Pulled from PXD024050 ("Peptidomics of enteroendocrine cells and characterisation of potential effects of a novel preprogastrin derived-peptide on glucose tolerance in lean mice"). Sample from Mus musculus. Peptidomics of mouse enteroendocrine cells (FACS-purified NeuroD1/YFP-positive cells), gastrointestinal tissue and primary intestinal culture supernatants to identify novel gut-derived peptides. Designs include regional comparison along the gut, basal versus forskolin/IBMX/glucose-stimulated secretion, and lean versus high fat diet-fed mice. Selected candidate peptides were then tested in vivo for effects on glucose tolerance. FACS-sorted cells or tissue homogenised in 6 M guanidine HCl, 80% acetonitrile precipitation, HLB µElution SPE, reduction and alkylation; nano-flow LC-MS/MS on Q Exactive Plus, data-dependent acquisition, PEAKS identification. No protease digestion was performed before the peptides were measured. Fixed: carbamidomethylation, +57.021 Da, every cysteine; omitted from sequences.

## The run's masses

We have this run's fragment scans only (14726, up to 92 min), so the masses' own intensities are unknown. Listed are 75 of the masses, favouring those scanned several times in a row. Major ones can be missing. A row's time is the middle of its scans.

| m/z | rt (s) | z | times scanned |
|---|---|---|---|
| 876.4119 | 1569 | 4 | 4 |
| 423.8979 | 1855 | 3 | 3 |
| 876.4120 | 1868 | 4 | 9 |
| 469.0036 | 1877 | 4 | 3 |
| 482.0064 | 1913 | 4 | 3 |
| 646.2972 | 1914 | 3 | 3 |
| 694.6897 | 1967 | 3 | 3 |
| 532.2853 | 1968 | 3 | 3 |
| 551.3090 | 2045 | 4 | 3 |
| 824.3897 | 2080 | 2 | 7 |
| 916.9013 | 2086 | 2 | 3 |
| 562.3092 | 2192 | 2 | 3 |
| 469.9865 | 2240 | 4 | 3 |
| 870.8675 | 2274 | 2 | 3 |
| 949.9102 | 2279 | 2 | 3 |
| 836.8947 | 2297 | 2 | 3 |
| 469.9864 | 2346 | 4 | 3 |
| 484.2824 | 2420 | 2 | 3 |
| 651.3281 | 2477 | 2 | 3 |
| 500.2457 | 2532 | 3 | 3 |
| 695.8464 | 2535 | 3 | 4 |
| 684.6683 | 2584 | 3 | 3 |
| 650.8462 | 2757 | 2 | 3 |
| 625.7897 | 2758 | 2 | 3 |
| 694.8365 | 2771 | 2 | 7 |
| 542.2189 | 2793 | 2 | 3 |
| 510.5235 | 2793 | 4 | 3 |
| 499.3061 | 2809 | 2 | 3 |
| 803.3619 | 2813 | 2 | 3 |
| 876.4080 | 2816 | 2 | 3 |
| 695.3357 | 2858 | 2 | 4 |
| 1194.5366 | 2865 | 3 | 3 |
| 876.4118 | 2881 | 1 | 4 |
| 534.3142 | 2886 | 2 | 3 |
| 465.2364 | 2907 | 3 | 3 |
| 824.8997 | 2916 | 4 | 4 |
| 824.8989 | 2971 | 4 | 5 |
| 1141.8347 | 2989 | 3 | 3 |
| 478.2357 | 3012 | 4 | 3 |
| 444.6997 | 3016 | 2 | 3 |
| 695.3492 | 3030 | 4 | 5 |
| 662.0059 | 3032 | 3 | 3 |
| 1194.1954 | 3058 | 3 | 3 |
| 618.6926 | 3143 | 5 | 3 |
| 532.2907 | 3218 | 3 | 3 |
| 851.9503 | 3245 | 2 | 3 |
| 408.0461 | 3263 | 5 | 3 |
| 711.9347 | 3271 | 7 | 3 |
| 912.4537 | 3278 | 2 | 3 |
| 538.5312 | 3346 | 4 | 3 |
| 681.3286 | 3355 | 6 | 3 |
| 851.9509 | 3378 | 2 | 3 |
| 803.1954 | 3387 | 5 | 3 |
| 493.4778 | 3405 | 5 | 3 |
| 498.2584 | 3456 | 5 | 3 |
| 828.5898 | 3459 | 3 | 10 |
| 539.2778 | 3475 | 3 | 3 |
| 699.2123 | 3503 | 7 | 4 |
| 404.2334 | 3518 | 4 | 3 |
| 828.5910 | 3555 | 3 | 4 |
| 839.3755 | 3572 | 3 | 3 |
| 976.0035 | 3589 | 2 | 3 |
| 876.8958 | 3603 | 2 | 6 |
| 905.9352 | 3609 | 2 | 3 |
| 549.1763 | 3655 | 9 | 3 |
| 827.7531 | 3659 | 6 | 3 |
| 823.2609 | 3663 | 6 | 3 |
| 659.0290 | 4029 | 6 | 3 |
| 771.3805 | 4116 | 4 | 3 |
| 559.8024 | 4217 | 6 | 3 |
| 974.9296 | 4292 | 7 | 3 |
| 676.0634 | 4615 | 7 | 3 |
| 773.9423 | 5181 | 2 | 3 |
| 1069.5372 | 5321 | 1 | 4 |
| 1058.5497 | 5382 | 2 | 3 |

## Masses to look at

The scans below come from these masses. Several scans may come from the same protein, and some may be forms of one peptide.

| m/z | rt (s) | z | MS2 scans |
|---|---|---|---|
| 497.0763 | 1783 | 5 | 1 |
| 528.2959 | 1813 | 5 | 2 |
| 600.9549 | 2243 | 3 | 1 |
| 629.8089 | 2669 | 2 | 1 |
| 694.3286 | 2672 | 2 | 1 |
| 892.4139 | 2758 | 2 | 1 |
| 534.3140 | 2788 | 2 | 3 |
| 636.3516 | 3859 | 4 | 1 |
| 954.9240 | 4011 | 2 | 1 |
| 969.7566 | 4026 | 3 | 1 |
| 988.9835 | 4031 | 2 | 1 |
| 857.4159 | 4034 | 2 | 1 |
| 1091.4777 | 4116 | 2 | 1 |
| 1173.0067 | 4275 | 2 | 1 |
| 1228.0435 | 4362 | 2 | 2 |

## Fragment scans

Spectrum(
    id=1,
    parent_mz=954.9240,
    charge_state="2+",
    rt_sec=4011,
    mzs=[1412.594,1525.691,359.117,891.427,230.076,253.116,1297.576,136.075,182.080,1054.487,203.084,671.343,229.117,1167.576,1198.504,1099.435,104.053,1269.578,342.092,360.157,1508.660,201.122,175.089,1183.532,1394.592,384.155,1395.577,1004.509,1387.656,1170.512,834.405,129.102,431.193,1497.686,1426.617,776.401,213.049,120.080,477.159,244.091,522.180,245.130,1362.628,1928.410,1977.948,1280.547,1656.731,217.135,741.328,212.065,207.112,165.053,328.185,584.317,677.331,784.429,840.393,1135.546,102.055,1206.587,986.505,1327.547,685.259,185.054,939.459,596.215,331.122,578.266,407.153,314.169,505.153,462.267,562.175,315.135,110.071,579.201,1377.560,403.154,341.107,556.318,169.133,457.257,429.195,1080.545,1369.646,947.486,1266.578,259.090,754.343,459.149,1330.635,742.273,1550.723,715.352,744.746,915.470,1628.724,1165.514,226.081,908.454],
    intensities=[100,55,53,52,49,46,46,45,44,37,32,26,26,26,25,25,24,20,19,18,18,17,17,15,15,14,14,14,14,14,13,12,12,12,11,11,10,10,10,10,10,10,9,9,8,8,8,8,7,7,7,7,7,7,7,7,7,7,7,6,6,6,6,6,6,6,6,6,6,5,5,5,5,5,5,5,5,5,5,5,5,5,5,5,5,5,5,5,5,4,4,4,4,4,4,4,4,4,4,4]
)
Identified fragments: {"y1 +Y": 182.08, "y2 +A": 253.12, "y3 +M": 384.16, "y9": 1080.55, "y10 +S": 1167.58, "y11 +Y": 1330.64, "y12 +G": 1387.66, "y13 +Y": 1550.72, "y14²⁺ +E": 840.39, "b2 +DN": 230.08, "b3 +E": 359.12, "b4 +Y": 522.18, "b5 +G": 579.20, "b9": 1099.44, "b10 +V": 1198.50, "b11 +V": 1297.58, "b12 +D": 1412.59, "b13 +L": 1525.69, "b14 +M": 1656.73, "y12-H2O": 1369.65, "b2-H2O": 212.07, "b2-NH3": 213.05, "b3-H2O": 341.11, "b3-NH3": 342.09, "b4-NH3": 505.15, "b5-NH3": 562.18, "b11-NH3": 1280.55, "b12-H2O": 1394.59, "b12-NH3": 1395.58, "b13-NH3": 1508.66, "b13-H2O²⁺": 754.34, "a3": 331.12, "a10": 1170.51, "a11": 1269.58, "a13": 1497.69, "a14": 1628.72, "int MA-CO": 175.09, "int DL-CO": 201.12, "int MA": 203.08, "int LM-CO": 217.14, "int NE-H2O": 226.08, "int DL": 229.12, "int NE": 244.09, "int LM": 245.13, "int VVD": 314.17, "int VDL": 328.19, "int DLM": 360.16, "int NEY": 407.15, "int DLMA": 431.19, "Imm-E": 102.06, "Imm-M": 104.05, "Imm-Y": 136.08}
Top hit: DNEYGYSNRVVDLMAY [near certain]
Source protein: Glyceraldehyde-3-phosphate dehydrogenase (Gapdh, P16858)

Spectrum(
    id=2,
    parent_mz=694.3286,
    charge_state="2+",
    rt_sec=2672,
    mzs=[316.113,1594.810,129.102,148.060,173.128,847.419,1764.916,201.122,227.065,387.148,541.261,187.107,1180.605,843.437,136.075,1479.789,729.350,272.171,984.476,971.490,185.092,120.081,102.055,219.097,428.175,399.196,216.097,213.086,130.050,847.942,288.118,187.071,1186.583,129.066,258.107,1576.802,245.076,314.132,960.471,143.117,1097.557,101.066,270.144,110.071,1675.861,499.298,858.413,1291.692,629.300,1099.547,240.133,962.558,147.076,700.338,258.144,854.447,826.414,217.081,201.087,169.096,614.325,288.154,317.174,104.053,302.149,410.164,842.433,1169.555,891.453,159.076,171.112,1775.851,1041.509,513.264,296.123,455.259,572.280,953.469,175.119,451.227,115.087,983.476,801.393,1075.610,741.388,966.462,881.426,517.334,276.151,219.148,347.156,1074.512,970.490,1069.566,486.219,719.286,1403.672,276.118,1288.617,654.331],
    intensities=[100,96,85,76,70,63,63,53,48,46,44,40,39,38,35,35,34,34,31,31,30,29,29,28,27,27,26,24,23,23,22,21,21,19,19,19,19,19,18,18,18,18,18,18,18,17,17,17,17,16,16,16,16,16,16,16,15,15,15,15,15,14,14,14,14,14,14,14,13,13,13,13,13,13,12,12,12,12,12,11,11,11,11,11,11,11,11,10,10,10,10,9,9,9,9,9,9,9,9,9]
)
Identified fragments: {"y1 +E": 148.06, "y2 +A": 219.10, "y3 +G": 276.12, "y4 +A": 347.16, "y7 +WGE": 719.29, "y9 +IK": 960.47, "y10 +N": 1074.51, "b2 +DP": 213.09, "b3 +T": 314.13, "b4 +N": 428.18, "b5 +I": 541.26, "b9": 1041.51, "b11 +AG": 1169.56, "y1-H2O": 130.05, "y2-H2O": 201.09, "y3-H2O": 258.11, "b3-H2O": 296.12, "b4-H2O": 410.16, "a2": 185.09, "a5": 513.26, "Imm-E": 102.06}
Top hit: DPTNIKWGEAGAE [very likely]
Source protein: Glyceraldehyde-3-phosphate dehydrogenase (Gapdh, P16858)

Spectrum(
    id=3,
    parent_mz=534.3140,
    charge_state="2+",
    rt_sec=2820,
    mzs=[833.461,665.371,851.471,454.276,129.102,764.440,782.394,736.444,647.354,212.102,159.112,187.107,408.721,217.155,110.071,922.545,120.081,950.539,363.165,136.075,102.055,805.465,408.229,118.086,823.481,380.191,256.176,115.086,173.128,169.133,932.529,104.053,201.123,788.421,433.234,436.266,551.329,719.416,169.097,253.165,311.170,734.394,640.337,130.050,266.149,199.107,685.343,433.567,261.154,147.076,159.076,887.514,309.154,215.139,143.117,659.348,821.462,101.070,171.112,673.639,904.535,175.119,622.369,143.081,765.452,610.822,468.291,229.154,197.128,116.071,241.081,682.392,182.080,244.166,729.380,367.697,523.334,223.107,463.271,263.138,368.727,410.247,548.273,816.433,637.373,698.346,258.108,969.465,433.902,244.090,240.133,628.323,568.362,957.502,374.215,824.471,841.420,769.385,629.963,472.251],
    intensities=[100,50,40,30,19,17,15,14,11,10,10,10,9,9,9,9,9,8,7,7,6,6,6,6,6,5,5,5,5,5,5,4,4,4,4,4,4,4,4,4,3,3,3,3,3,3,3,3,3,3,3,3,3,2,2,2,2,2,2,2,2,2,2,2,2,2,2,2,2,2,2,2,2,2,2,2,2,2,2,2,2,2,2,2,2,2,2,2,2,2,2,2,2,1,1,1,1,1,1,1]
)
Identified fragments: {"y1 +V": 118.09, "y2 +V": 217.16, "b2 +RV": 256.18, "b4 +PT": 454.28, "b5 +P": 551.33, "b6 +N": 665.37, "b7 +V": 764.44, "b8 +S": 851.47, "b9 +V": 950.54, "b4-H2O": 436.27, "b6-H2O": 647.35, "b8-H2O": 833.46, "b9-H2O": 932.53, "a5": 523.33, "a6": 637.37, "a7": 736.44, "a8": 823.48, "a9": 922.55, "int VS-CO": 159.11, "int VS-H2O": 169.10, "int VP-CO": 169.13, "int PT-CO": 171.11, "int VS": 187.11, "int VP": 197.13, "int PT": 199.11, "int PN": 212.10, "int PNV": 311.17}
Top hit: RVPTPNVSVV [near certain]
Source protein: Glyceraldehyde-3-phosphate dehydrogenase (Gapdh, P16858) (or a close relative)

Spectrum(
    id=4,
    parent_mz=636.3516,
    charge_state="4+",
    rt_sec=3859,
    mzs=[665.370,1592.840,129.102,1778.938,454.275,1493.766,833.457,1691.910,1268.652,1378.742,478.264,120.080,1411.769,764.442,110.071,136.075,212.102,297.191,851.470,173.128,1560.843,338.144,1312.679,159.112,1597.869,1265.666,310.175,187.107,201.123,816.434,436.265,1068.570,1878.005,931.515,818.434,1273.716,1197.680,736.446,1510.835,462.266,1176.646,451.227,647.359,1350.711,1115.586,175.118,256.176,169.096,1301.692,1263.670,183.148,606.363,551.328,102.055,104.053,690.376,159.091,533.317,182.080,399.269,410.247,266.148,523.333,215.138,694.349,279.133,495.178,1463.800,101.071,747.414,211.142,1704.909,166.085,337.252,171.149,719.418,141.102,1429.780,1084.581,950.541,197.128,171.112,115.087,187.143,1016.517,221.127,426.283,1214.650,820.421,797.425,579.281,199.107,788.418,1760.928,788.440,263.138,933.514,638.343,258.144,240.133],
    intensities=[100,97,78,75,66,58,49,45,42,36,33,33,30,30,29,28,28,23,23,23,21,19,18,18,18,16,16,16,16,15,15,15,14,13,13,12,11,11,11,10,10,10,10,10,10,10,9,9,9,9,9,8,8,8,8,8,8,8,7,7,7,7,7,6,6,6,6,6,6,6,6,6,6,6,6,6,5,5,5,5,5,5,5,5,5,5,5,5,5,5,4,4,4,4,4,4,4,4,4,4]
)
Against scan 3, this peptide measures about 1474.76 Da heavier. Shared peaks include that scan's b2, b4, b5, b6, b7, b8 and b9. Shifted by that mass: that scan's y1 to 1592.84 (y13 here), y2 to 1691.91 (y14 here).
Identified fragments: {"y1 +Y": 182.08, "y2 +K": 310.18, "y4 +PA": 478.26, "y5 +K": 606.36, "y10": 1265.67, "y12 +DL": 1493.77, "y13 +V": 1592.84, "y14 +V": 1691.91, "y15 +S": 1778.94, "y16 +V": 1878.01, "b2 +RV": 256.18, "b4 +PT": 454.28, "b5 +P": 551.33, "b6 +N": 665.37, "b7 +V": 764.44, "b8 +S": 851.47, "b9 +V": 950.54, "y15-H2O": 1760.93, "b2-NH3²⁺": 120.08, "b4-H2O": 436.27, "b5-H2O": 533.32, "b6-H2O": 647.36, "b7-NH3": 747.41, "b8-H2O": 833.46, "b9-NH3": 933.51, "a4": 426.28, "a5": 523.33, "a7": 736.45, "int PA-CO": 141.10, "int VS-CO": 159.11, "int PA": 169.10, "int PT-CO": 171.11, "int VS": 187.11, "int LT-CO": 187.14, "int VP": 197.13, "int PT": 199.11, "int PN": 212.10, "int LT": 215.14, "int EK-H2O": 240.13, "int EK": 258.14, "int KPA": 297.19, "Imm-E": 102.06, "Imm-Y": 136.08}
Top hit: RVPTPNVSVVDLTCRLEKPAKY [near certain]
Source protein: Glyceraldehyde-3-phosphate dehydrogenase (Gapdh, P16858)

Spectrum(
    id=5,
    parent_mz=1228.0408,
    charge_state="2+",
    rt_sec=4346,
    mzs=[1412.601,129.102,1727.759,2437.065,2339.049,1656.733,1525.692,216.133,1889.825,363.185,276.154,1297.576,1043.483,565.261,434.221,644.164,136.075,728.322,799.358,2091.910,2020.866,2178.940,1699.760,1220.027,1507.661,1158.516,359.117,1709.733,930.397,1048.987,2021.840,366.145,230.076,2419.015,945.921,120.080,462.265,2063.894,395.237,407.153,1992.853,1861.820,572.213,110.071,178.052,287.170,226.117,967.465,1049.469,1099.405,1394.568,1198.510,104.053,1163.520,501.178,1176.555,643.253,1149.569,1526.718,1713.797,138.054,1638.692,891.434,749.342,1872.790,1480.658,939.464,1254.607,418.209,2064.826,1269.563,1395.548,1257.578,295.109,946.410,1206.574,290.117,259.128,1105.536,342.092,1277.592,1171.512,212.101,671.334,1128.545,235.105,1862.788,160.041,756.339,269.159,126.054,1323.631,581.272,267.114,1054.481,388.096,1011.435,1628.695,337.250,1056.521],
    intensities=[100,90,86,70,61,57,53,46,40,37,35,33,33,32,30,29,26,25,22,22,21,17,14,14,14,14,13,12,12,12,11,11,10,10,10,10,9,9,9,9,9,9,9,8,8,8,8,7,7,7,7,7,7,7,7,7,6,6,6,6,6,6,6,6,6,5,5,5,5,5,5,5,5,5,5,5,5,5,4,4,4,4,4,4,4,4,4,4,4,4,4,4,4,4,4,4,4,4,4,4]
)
Against scan 1, this peptide measures about 546.23 Da heavier. The peaks in common include that scan's b2, b3, b10, b11, b12, b13 and b14. Moved by the same mass: that scan's y1 to 728.32 (y6 here), y2 to 799.36 (y7 here), y3 to 930.40 (y8 here), y10 to 1713.80 (y15 here).
Identified fragments: {"y2 +KE": 276.15, "y3 +S": 363.19, "y4 +A": 434.22, "y5 +M": 565.26, "y6 +Y": 728.32, "y7 +A": 799.36, "y8 +M": 930.40, "y9 +L": 1043.48, "y10 +D": 1158.52, "y11 +V": 1257.58, "y15": 1713.80, "y17²⁺ +GY": 967.47, "y18²⁺ +Y": 1048.99, "b2 +DN": 230.08, "b3 +E": 359.12, "b10": 1198.51, "b11 +V": 1297.58, "b12 +D": 1412.60, "b13 +L": 1525.69, "b14 +M": 1656.73, "b15 +A": 1727.76, "b16²⁺ +Y": 945.92, "b17 +M": 2021.84, "b17²⁺": 1011.44, "y2-NH3": 259.13, "b3-NH3": 342.09, "b13-H2O": 1507.66, "b14-H2O": 1638.69, "b15-H2O": 1709.73, "b16-H2O": 1872.79, "a15": 1699.76, "int SK": 216.13, "int AY": 235.11, "int YM-CO": 267.11, "int ASK-H2O": 269.16, "int ASK": 287.17, "int MAS": 290.12, "int YM": 295.11, "int MAY": 366.15, "int NEY": 407.15, "int MASK": 418.21, "Imm-M": 104.05, "Imm-Y": 136.08}
Top hit: DNEYGYSNRVVDLMAYMASKE [very likely]
Source protein: Glyceraldehyde-3-phosphate dehydrogenase (Gapdh, P16858)

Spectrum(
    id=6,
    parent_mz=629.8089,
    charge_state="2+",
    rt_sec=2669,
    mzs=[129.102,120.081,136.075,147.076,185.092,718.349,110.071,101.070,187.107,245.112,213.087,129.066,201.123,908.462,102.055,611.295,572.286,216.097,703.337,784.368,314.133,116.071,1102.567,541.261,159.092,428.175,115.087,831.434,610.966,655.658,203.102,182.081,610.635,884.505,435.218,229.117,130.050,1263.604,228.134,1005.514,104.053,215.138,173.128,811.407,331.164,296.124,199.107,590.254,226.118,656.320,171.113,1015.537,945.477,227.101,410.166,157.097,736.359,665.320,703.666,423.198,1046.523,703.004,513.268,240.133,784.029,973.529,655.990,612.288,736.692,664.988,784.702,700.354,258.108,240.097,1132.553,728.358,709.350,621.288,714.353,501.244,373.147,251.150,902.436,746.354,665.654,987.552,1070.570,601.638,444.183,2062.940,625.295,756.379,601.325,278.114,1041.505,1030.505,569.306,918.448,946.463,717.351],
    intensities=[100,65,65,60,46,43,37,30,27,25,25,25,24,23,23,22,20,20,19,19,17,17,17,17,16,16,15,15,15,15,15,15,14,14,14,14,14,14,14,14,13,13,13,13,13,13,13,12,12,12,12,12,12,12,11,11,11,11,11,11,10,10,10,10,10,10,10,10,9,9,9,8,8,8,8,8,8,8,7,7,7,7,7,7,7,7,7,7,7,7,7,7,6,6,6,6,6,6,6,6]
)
Compared with scan 2, this peptide measures about 129.04 Da lighter. The peaks in common include scan 2's b2, b3, b4, b5 and b9. Moved by the same mass: scan 2's y3 to 147.08 (y2 here), y7 to 590.25 (y6 here), y9 to 831.43 (y8 here), y10 to 945.48 (y9 here).
Identified fragments: {"y2 +GA": 147.08, "y6": 590.25, "y7 +K": 718.35, "y8 +I": 831.43, "y9 +N": 945.48, "y10 +T": 1046.52, "y11²⁺ +P": 572.29, "b2 +DP": 213.09, "b3 +T": 314.13, "b4 +N": 428.18, "b5 +I": 541.26, "b9": 1041.51, "y2-H2O": 129.07, "b3-H2O": 296.12, "b4-H2O": 410.17, "a2": 185.09, "a5": 513.27, "parent-NH3²⁺": 621.29, "int GEA-H2O": 240.10, "int GEA": 258.11, "int WGE": 373.15, "int WGEA": 444.18, "int KWGE": 501.24, "Imm-E": 102.06, "Imm-W": 159.09}
Top hit: DPTNIKWGEAGA [near certain]
Source protein: Glyceraldehyde-3-phosphate dehydrogenase (Gapdh, P16858)

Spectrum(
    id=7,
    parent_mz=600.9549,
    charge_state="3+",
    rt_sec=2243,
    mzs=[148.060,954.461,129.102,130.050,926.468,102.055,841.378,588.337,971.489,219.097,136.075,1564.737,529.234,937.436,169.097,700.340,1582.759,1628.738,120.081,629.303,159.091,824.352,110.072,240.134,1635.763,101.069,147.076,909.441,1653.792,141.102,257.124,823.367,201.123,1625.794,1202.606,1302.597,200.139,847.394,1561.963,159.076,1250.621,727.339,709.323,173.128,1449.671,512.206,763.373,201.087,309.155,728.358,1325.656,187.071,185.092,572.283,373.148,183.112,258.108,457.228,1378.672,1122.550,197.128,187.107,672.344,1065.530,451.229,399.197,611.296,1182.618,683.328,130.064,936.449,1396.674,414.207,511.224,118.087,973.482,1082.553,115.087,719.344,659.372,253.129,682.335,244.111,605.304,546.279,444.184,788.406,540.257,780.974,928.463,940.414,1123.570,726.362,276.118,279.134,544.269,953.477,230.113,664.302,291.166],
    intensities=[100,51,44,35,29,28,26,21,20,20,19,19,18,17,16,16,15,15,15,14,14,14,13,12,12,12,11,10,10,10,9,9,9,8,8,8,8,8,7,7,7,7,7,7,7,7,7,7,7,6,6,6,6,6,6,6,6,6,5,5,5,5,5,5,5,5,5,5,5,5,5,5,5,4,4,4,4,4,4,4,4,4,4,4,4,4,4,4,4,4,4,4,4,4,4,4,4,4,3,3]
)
Relative to scan 2, this peptide measures about 413.20 Da heavier. The peaks in common include that scan's y1, y2 and y3. Shifted by that mass: that scan's b3 to 727.34 (b6 here), b4 to 841.38 (b7 here), b5 to 954.46 (b8 here), b11 to 1582.76 (b14 here).
Identified fragments: {"y1 +E": 148.06, "y2 +A": 219.10, "y3 +G": 276.12, "y8": 847.39, "b2 +QE": 258.11, "b3 +R": 414.21, "b4 +D": 529.23, "b6 +PT": 727.34, "b7 +N": 841.38, "b8 +I": 954.46, "b9 +K": 1082.55, "b11 +WG": 1325.66, "b13²⁺ +EA": 763.37, "b14 +G": 1582.76, "b15 +A": 1653.79, "y1-H2O": 130.05, "y2-H2O": 201.09, "b4-H2O": 511.22, "b4-NH3": 512.21, "b6-H2O": 709.32, "b7-H2O": 823.37, "b7-NH3": 824.35, "b8-H2O": 936.45, "b8-NH3": 937.44, "b9-NH3": 1065.53, "b10-H2O": 1250.62, "b12-NH3²⁺": 719.34, "b14-H2O": 1564.74, "a1": 101.07, "a2": 230.11, "a8": 926.47, "a15": 1625.79, "int GE-CO": 159.08, "int GE": 187.07, "int WGE": 373.15, "int WGEA": 444.18, "Imm-E": 102.06, "Imm-W": 159.09}
Top hit: QERDPTNIKWGEAGAE [near certain]
Source protein: Glyceraldehyde-3-phosphate dehydrogenase (Gapdh, P16858)

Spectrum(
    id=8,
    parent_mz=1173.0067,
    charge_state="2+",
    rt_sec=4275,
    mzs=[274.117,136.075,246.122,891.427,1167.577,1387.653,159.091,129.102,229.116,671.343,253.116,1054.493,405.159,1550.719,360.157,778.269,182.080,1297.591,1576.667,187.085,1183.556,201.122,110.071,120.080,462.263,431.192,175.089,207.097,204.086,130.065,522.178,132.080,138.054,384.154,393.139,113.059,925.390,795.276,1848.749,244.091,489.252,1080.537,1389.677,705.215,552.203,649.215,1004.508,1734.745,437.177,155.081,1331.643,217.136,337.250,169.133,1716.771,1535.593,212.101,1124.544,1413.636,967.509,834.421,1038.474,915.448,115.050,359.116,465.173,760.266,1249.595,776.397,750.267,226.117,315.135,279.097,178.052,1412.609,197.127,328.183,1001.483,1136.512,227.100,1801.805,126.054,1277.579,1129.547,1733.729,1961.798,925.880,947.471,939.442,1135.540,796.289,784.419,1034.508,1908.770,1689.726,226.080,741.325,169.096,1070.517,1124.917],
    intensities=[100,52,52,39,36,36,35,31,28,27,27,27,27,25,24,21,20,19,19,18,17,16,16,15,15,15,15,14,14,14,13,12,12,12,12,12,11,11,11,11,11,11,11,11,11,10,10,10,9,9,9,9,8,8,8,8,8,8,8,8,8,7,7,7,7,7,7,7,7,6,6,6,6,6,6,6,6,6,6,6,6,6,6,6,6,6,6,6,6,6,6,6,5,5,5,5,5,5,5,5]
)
Compared with scan 1, the neutral mass is about 436.17 Da heavier. The peaks in common include that scan's y1, y2, y3, y9, y10, y12 and y13. Shifted by that mass: scan 1's b3 to 795.28 (b6 here), b9 to 1535.59 (b12 here), b11 to 1733.73 (b14 here), b12 to 1848.75 (b15 here).
Identified fragments: {"y1 +Y": 182.08, "y2 +A": 253.12, "y3 +M": 384.15, "y9": 1080.54, "y10 +S": 1167.58, "y12 +GY": 1387.65, "y13 +Y": 1550.72, "b2 +SW": 274.12, "b3 +Y": 437.18, "b4 +D": 552.20, "b6 +NE": 795.28, "b12": 1535.59, "b14 +VV": 1733.73, "b15 +D": 1848.75, "b5-NH3": 649.22, "b6-NH3": 778.27, "a2": 246.12, "int VDL": 328.18, "int DNE": 359.12, "int DLM": 360.16, "int YDN": 393.14, "int DLMA": 431.19, "int WYD": 465.17, "int YDNE": 522.18, "Imm-Y": 136.08, "Imm-W": 159.09, "b14+i": 1734.75}
Top hit: SWYDNEYGYSNRVVDLMAY [very likely]
Source protein: Glyceraldehyde-3-phosphate dehydrogenase (Gapdh, P16858)

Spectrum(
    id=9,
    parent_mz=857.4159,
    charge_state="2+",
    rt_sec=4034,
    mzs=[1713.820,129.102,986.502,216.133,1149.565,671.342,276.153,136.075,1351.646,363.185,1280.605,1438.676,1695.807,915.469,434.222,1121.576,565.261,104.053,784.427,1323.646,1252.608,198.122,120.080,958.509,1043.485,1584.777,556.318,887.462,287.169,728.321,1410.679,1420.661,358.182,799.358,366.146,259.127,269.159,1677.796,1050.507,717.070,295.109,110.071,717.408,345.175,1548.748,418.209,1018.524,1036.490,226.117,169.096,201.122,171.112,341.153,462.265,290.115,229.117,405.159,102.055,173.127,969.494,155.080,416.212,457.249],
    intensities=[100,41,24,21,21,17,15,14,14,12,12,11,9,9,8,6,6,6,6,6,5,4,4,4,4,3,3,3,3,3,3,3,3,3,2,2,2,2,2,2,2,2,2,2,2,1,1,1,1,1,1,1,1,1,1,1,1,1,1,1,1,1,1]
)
Compared with scan 5, the neutral mass is about 741.25 Da lighter. Shared peaks include scan 5's y2, y3, y4, y5, y6, y7 and y9. Shifted by that mass: scan 5's b10 to 457.25 (b4 here), b11 to 556.32 (b5 here), b12 to 671.34 (b6 here), b13 to 784.43 (b7 here), b14 to 915.47 (b8 here).
Identified fragments: {"y2 +KE": 276.15, "y3 +S": 363.19, "y4 +A": 434.22, "y5 +M": 565.26, "y6 +Y": 728.32, "y7 +A": 799.36, "y9 +LM": 1043.49, "b3 +SNR": 358.18, "b4 +V": 457.25, "b5 +V": 556.32, "b6 +D": 671.34, "b7 +L": 784.43, "b8 +M": 915.47, "b9 +A": 986.50, "b10 +Y": 1149.57, "b11 +M": 1280.61, "b12 +A": 1351.65, "b13 +S": 1438.68, "y2-NH3": 259.13, "y3-H2O": 345.18, "y4-H2O": 416.21, "b3-NH3": 341.15, "b13-H2O": 1420.66, "b14-H2O": 1548.75, "a9": 958.51, "a10": 1121.58, "a11": 1252.61, "a12": 1323.65, "a13": 1410.68, "parent": 1713.82, "int SK-H2O": 198.12, "int DL-CO": 201.12, "int SK": 216.13, "int DL": 229.12, "int ASK-H2O": 269.16, "int ASK": 287.17, "int MAS": 290.12, "int YM": 295.11, "int MAY": 366.15, "int MASK": 418.21, "Imm-E": 102.06, "Imm-M": 104.05, "Imm-Y": 136.08}
Top hit: SNRVVDLMAYMASKE [near certain]
Source protein: Glyceraldehyde-3-phosphate dehydrogenase (Gapdh, P16858)

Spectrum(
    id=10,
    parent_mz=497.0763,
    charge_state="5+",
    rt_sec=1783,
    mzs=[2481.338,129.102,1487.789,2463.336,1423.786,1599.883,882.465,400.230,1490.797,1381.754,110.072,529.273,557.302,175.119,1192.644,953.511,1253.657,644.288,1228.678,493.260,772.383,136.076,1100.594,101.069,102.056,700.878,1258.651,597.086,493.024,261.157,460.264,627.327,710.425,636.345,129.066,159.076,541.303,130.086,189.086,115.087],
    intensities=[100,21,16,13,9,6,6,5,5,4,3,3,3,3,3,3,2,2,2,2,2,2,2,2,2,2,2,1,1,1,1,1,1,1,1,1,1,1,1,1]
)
Identified fragments: {"y1 +R": 175.12, "y3 +PQ": 400.23, "y4 +E": 529.27, "y5 +D": 644.29, "y6 +K": 772.38, "y9 +TKV": 1100.59, "y10 +K": 1228.68, "y12²⁺ +GD": 700.88, "y14 +AK": 1599.88, "y21²⁺": 1192.64, "b6": 710.43, "b8 +GD": 882.47, "b9 +A": 953.51, "b10²⁺ +K": 541.30, "b12 +GD": 1253.66, "b12²⁺": 627.33, "b13 +K": 1381.75, "parent": 2481.34, "Imm-Q": 101.07, "Imm-E": 102.06}
Top hit: PKRKAEGDAKGDKTKVKDEPQR [near certain]
Source protein: Non-histone chromosomal protein HMG-17 (Hmgn2, P09602)

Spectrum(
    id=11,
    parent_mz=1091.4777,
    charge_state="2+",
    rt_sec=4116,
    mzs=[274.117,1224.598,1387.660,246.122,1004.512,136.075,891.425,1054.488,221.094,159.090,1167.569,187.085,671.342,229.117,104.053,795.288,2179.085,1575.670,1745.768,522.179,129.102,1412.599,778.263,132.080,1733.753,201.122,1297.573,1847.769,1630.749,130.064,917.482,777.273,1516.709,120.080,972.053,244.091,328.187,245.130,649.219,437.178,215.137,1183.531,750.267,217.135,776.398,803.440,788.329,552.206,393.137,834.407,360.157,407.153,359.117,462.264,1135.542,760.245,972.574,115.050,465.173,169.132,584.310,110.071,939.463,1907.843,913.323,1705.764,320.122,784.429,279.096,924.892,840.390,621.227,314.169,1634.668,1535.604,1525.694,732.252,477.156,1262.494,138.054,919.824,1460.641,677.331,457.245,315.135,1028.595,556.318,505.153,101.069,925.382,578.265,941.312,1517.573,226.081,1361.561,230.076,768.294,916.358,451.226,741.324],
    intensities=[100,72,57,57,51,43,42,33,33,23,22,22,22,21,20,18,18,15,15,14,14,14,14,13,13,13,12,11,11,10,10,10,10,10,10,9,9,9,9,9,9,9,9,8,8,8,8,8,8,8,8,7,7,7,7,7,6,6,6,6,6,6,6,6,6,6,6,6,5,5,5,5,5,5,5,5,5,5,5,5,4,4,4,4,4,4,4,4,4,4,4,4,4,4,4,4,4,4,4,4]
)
Relative to scan 8, the neutral mass is about 163.06 Da lighter. Recurring here: scan 8's b2, b3, b4, b6, b12 and b14. Shifted by that mass: scan 8's y3 to 221.09 (y2 here), y9 to 917.48 (y8 here), y10 to 1004.51 (y9 here), y12 to 1224.60 (y11 here), y13 to 1387.66 (y12 here).
Identified fragments: {"y2 +MA": 221.09, "y7": 803.44, "y8 +N": 917.48, "y9 +S": 1004.51, "y10 +Y": 1167.57, "y11 +G": 1224.60, "y12 +Y": 1387.66, "y13 +E": 1516.71, "y14 +N": 1630.75, "y15 +D": 1745.77, "b2 +SW": 274.12, "b3 +Y": 437.18, "b4 +D": 552.21, "b6 +NE": 795.29, "b12": 1535.60, "b13 +V": 1634.67, "b14 +V": 1733.75, "b15²⁺ +D": 924.89, "b5-NH3": 649.22, "b6-H2O": 777.27, "b6-NH3": 778.26, "a2": 246.12, "int DL-CO": 201.12, "int LM-CO": 217.14, "int NE-H2O": 226.08, "int DL": 229.12, "int DN": 230.08, "int NE": 244.09, "int LM": 245.13, "int YD": 279.10, "int VVD": 314.17, "int VDL": 328.19, "int DNE": 359.12, "int DLM": 360.16, "int YDN": 393.14, "int NEY": 407.15, "int WYD": 465.17, "int YDNE": 522.18, "Imm-M": 104.05, "Imm-Y": 136.08, "Imm-W": 159.09}
Top hit: SWYDNEYGYSNRVVDLMA [near certain]
Source protein: Glyceraldehyde-3-phosphate dehydrogenase (Gapdh, P16858)

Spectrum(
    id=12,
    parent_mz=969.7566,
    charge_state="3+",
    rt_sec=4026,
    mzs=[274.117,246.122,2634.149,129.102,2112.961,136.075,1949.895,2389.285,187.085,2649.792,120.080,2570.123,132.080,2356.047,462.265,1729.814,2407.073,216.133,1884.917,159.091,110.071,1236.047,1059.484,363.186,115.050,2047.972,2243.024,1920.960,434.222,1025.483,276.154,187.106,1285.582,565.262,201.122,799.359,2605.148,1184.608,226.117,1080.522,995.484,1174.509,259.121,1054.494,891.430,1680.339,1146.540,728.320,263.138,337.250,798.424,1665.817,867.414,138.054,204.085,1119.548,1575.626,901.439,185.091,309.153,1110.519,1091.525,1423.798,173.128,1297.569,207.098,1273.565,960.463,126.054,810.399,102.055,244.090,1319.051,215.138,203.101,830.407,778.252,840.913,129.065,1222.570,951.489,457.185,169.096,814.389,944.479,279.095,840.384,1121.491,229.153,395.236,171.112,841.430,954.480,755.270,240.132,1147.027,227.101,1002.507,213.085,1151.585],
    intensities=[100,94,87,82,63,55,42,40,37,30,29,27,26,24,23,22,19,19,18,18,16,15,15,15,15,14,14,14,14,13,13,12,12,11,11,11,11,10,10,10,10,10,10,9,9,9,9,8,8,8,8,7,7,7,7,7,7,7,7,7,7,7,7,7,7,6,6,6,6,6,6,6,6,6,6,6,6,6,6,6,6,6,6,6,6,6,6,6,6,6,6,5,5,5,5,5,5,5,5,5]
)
Compared with scan 5, the neutral mass is about 452.18 Da heavier. The peaks in common include scan 5's y2, y3, y4, y5, y6 and y7.
Identified fragments: {"y2 +KE": 276.15, "y3 +S": 363.19, "y4 +A": 434.22, "y5 +M": 565.26, "y6 +Y": 728.32, "y7 +A": 799.36, "y9 +LM(+15.99)": 1059.48, "y10 +D": 1174.51, "y11 +V": 1273.57, "y15": 1729.81, "y17 +GY": 1949.90, "y18 +Y": 2112.96, "y19²⁺ +E": 1121.49, "y20 +N": 2356.05, "y21²⁺ +D": 1236.05, "y22 +Y": 2634.15, "b2 +SW": 274.12, "y9-CH4SO": 995.48, "y15-CH4SO": 1665.82, "y21-CH4SO": 2407.07, "y22-CH4SO": 2570.12, "a2": 246.12, "int SK": 216.13, "int NE": 244.09, "int YD": 279.10, "Imm-E": 102.06, "Imm-Y": 136.08, "Imm-W": 159.09}
Top hit: SWYDNEYGYSNRVVDLM(+15.99)AYMASKE [near certain]
Source protein: Glyceraldehyde-3-phosphate dehydrogenase (Gapdh, P16858)

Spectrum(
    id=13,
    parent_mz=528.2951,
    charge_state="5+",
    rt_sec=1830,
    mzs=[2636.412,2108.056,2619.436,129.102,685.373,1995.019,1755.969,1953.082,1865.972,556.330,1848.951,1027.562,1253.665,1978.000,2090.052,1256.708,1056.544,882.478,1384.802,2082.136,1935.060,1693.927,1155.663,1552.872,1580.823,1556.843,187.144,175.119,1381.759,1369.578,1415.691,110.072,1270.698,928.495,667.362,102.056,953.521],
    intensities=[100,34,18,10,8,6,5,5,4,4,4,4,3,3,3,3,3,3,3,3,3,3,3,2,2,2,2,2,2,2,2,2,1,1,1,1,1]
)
Relative to scan 10, this peptide measures about 156.09 Da heavier. The peaks in common include scan 10's b8, b9, b12, b13 and y1. Moved by the same mass: that scan's y3 to 556.33 (y4 here), y4 to 685.37 (y5 here), y6 to 928.50 (y7 here), y9 to 1256.71 (y10 here), y10 to 1384.80 (y11 here).
Identified fragments: {"y1 +R": 175.12, "y4 +PQR": 556.33, "y5 +E": 685.37, "y7 +KD": 928.50, "y8 +V": 1027.56, "y9 +K": 1155.66, "y10 +T": 1256.71, "y11 +K": 1384.80, "y13 +GD": 1556.84, "y15 +AK": 1755.97, "y22²⁺": 1270.70, "b8": 882.48, "b9 +A": 953.52, "b12 +KGD": 1253.67, "b13 +K": 1381.76, "b18": 1953.08, "b19 +E": 2082.14, "y5-H2O": 667.36, "b18-H2O": 1935.06, "Imm-E": 102.06}
Top hit: PKRKAEGDAKGDKTKVKDEPQRR [near certain]
Source protein: Non-histone chromosomal protein HMG-17 (Hmgn2, P09602)

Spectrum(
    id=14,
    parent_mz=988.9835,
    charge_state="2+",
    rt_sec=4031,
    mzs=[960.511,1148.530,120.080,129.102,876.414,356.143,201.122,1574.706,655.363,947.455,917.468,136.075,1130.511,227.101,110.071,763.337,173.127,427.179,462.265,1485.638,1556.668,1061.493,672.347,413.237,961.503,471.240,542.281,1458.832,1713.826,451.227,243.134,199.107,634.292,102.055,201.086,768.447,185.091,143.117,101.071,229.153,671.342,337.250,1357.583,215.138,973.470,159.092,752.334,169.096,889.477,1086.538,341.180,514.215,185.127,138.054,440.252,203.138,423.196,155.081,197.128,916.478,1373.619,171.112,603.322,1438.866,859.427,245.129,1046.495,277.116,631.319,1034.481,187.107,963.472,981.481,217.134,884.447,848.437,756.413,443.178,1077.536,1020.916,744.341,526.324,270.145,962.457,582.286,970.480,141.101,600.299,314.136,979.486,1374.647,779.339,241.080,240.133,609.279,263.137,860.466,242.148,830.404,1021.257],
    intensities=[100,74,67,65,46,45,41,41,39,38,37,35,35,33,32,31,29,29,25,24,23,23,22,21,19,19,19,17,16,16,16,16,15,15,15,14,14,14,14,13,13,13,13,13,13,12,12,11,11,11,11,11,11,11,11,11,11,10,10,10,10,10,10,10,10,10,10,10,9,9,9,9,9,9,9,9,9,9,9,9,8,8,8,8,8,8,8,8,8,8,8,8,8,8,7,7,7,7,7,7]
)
Identified fragments: {"y2 +LA": 203.14, "y6": 603.32, "b2 +SV": 187.11, "b4 +FH": 471.24, "b5 +Y": 634.29, "b6 +E": 763.34, "b7 +I": 876.41, "b8 +A": 947.46, "b9 +N": 1061.49, "b10 +S": 1148.53, "b12 +PE": 1374.65, "b13²⁺ +E": 752.33, "b14 +A": 1574.71, "y2-H2O": 185.13, "b2-H2O": 169.10, "b10-H2O": 1130.51, "b12-NH3": 1357.58, "b13-H2O": 1485.64, "b14-H2O": 1556.67, "b14-NH3²⁺": 779.34, "int PEE": 356.14, "int PEEA": 427.18, "int SPEE": 443.18, "Imm-E": 102.06, "Imm-H": 110.07, "Imm-F": 120.08, "Imm-Y": 136.08}
Top hit: SVFHYEIANSPEEAISLA [near certain]
Source protein: 14-3-3 protein sigma (Sfn, O70456)

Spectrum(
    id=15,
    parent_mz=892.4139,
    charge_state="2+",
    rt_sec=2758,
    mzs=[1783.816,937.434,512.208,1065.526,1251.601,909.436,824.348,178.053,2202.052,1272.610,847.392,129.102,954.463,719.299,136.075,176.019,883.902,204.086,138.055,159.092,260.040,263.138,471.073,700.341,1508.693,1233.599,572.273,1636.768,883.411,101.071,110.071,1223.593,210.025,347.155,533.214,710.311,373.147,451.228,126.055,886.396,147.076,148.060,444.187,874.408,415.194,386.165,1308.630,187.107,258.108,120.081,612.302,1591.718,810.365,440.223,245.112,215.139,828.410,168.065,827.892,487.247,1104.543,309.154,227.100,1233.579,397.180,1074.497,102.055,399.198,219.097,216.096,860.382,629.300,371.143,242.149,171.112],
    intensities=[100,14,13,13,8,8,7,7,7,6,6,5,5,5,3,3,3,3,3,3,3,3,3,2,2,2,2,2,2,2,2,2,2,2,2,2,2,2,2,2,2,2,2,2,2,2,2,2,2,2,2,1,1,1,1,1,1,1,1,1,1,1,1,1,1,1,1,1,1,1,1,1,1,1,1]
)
Against scan 7, this peptide measures about 17.03 Da lighter. The peaks in common include scan 7's y1, y2 and y8. Moved by the same mass: scan 7's b3 to 397.18, b4 to 512.21, b6 to 710.31, b7 to 824.35, b8 to 937.43.
Identified fragments: {"y1 +E": 148.06, "y2 +A": 219.10, "y4 +AG": 347.16, "y6 +GE": 533.21, "y7 +W": 719.30, "y8 +K": 847.39, "y12": 1272.61, "b3 +(-17.03)-QER": 397.18, "b4 +D": 512.21, "b6 +PT": 710.31, "b7 +N": 824.35, "b8 +I": 937.43, "b9 +K": 1065.53, "b10 +W": 1251.60, "b11 +G": 1308.63, "b13 +EA": 1508.69, "b15 +GA": 1636.77, "y3-H2O": 258.11, "y8-H2O²⁺": 415.19, "y15-H2O²⁺": 827.89, "b10-H2O": 1233.60, "b15-NH3²⁺": 810.37, "a8": 909.44, "parent-H2O²⁺": 883.41, "parent-NH3²⁺": 883.90, "parent": 1783.82, "int WGE": 373.15, "int WGEA": 444.19, "Imm-Q": 101.07, "Imm-E": 102.06, "Imm-W": 159.09}
Top hit: (-17.03)-QERDPTNIKWGEAGAE [near certain]
Source protein: Glyceraldehyde-3-phosphate dehydrogenase (Gapdh, P16858)

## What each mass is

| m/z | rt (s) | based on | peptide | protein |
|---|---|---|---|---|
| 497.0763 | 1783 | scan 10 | PKRKAEGDAKGDKTKVKDEPQR | Hmgn2 |
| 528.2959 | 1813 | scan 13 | PKRKAEGDAKGDKTKVKDEPQRR | Hmgn2 |
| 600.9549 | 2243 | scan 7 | QERDPTNIKWGEAGAE | Gapdh |
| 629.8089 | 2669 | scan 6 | DPTNIKWGEAGA | Gapdh |
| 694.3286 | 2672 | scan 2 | DPTNIKWGEAGAE | Gapdh |
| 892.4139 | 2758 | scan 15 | (-17.03)-QERDPTNIKWGEAGAE | Gapdh |
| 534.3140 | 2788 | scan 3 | RVPTPNVSVV | Gapdh (or a close relative) |
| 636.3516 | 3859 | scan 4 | RVPTPNVSVVDLTCRLEKPAKY | Gapdh |
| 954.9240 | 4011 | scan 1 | DNEYGYSNRVVDLMAY | Gapdh |
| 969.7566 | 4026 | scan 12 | SWYDNEYGYSNRVVDLM(+15.99)AYMASKE | Gapdh |
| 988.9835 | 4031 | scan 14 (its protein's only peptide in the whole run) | SVFHYEIANSPEEAISLA | Sfn (rests on one peptide) |
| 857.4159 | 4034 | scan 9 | SNRVVDLMAYMASKE | Gapdh |
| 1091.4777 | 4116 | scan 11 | SWYDNEYGYSNRVVDLMA | Gapdh |
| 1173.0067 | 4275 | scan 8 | SWYDNEYGYSNRVVDLMAY | Gapdh |
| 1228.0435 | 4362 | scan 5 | DNEYGYSNRVVDLMAYMASKE | Gapdh |

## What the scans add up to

- Scans 1, 2, 3, 4, 5, 6, 7, 8, 9, 11, 12 and 15: 11 peptides of Glyceraldehyde-3-phosphate dehydrogenase (Gapdh, P16858). These scans cover residues 76-91, 232-253 and 310-333 of its 333 residues. 1 of the peptides could also come from a close relative.
- Scans 10 and 13: 2 peptides of Non-histone chromosomal protein HMG-17 (Hmgn2, P09602). These scans cover residues 2-24 of its 90 residues.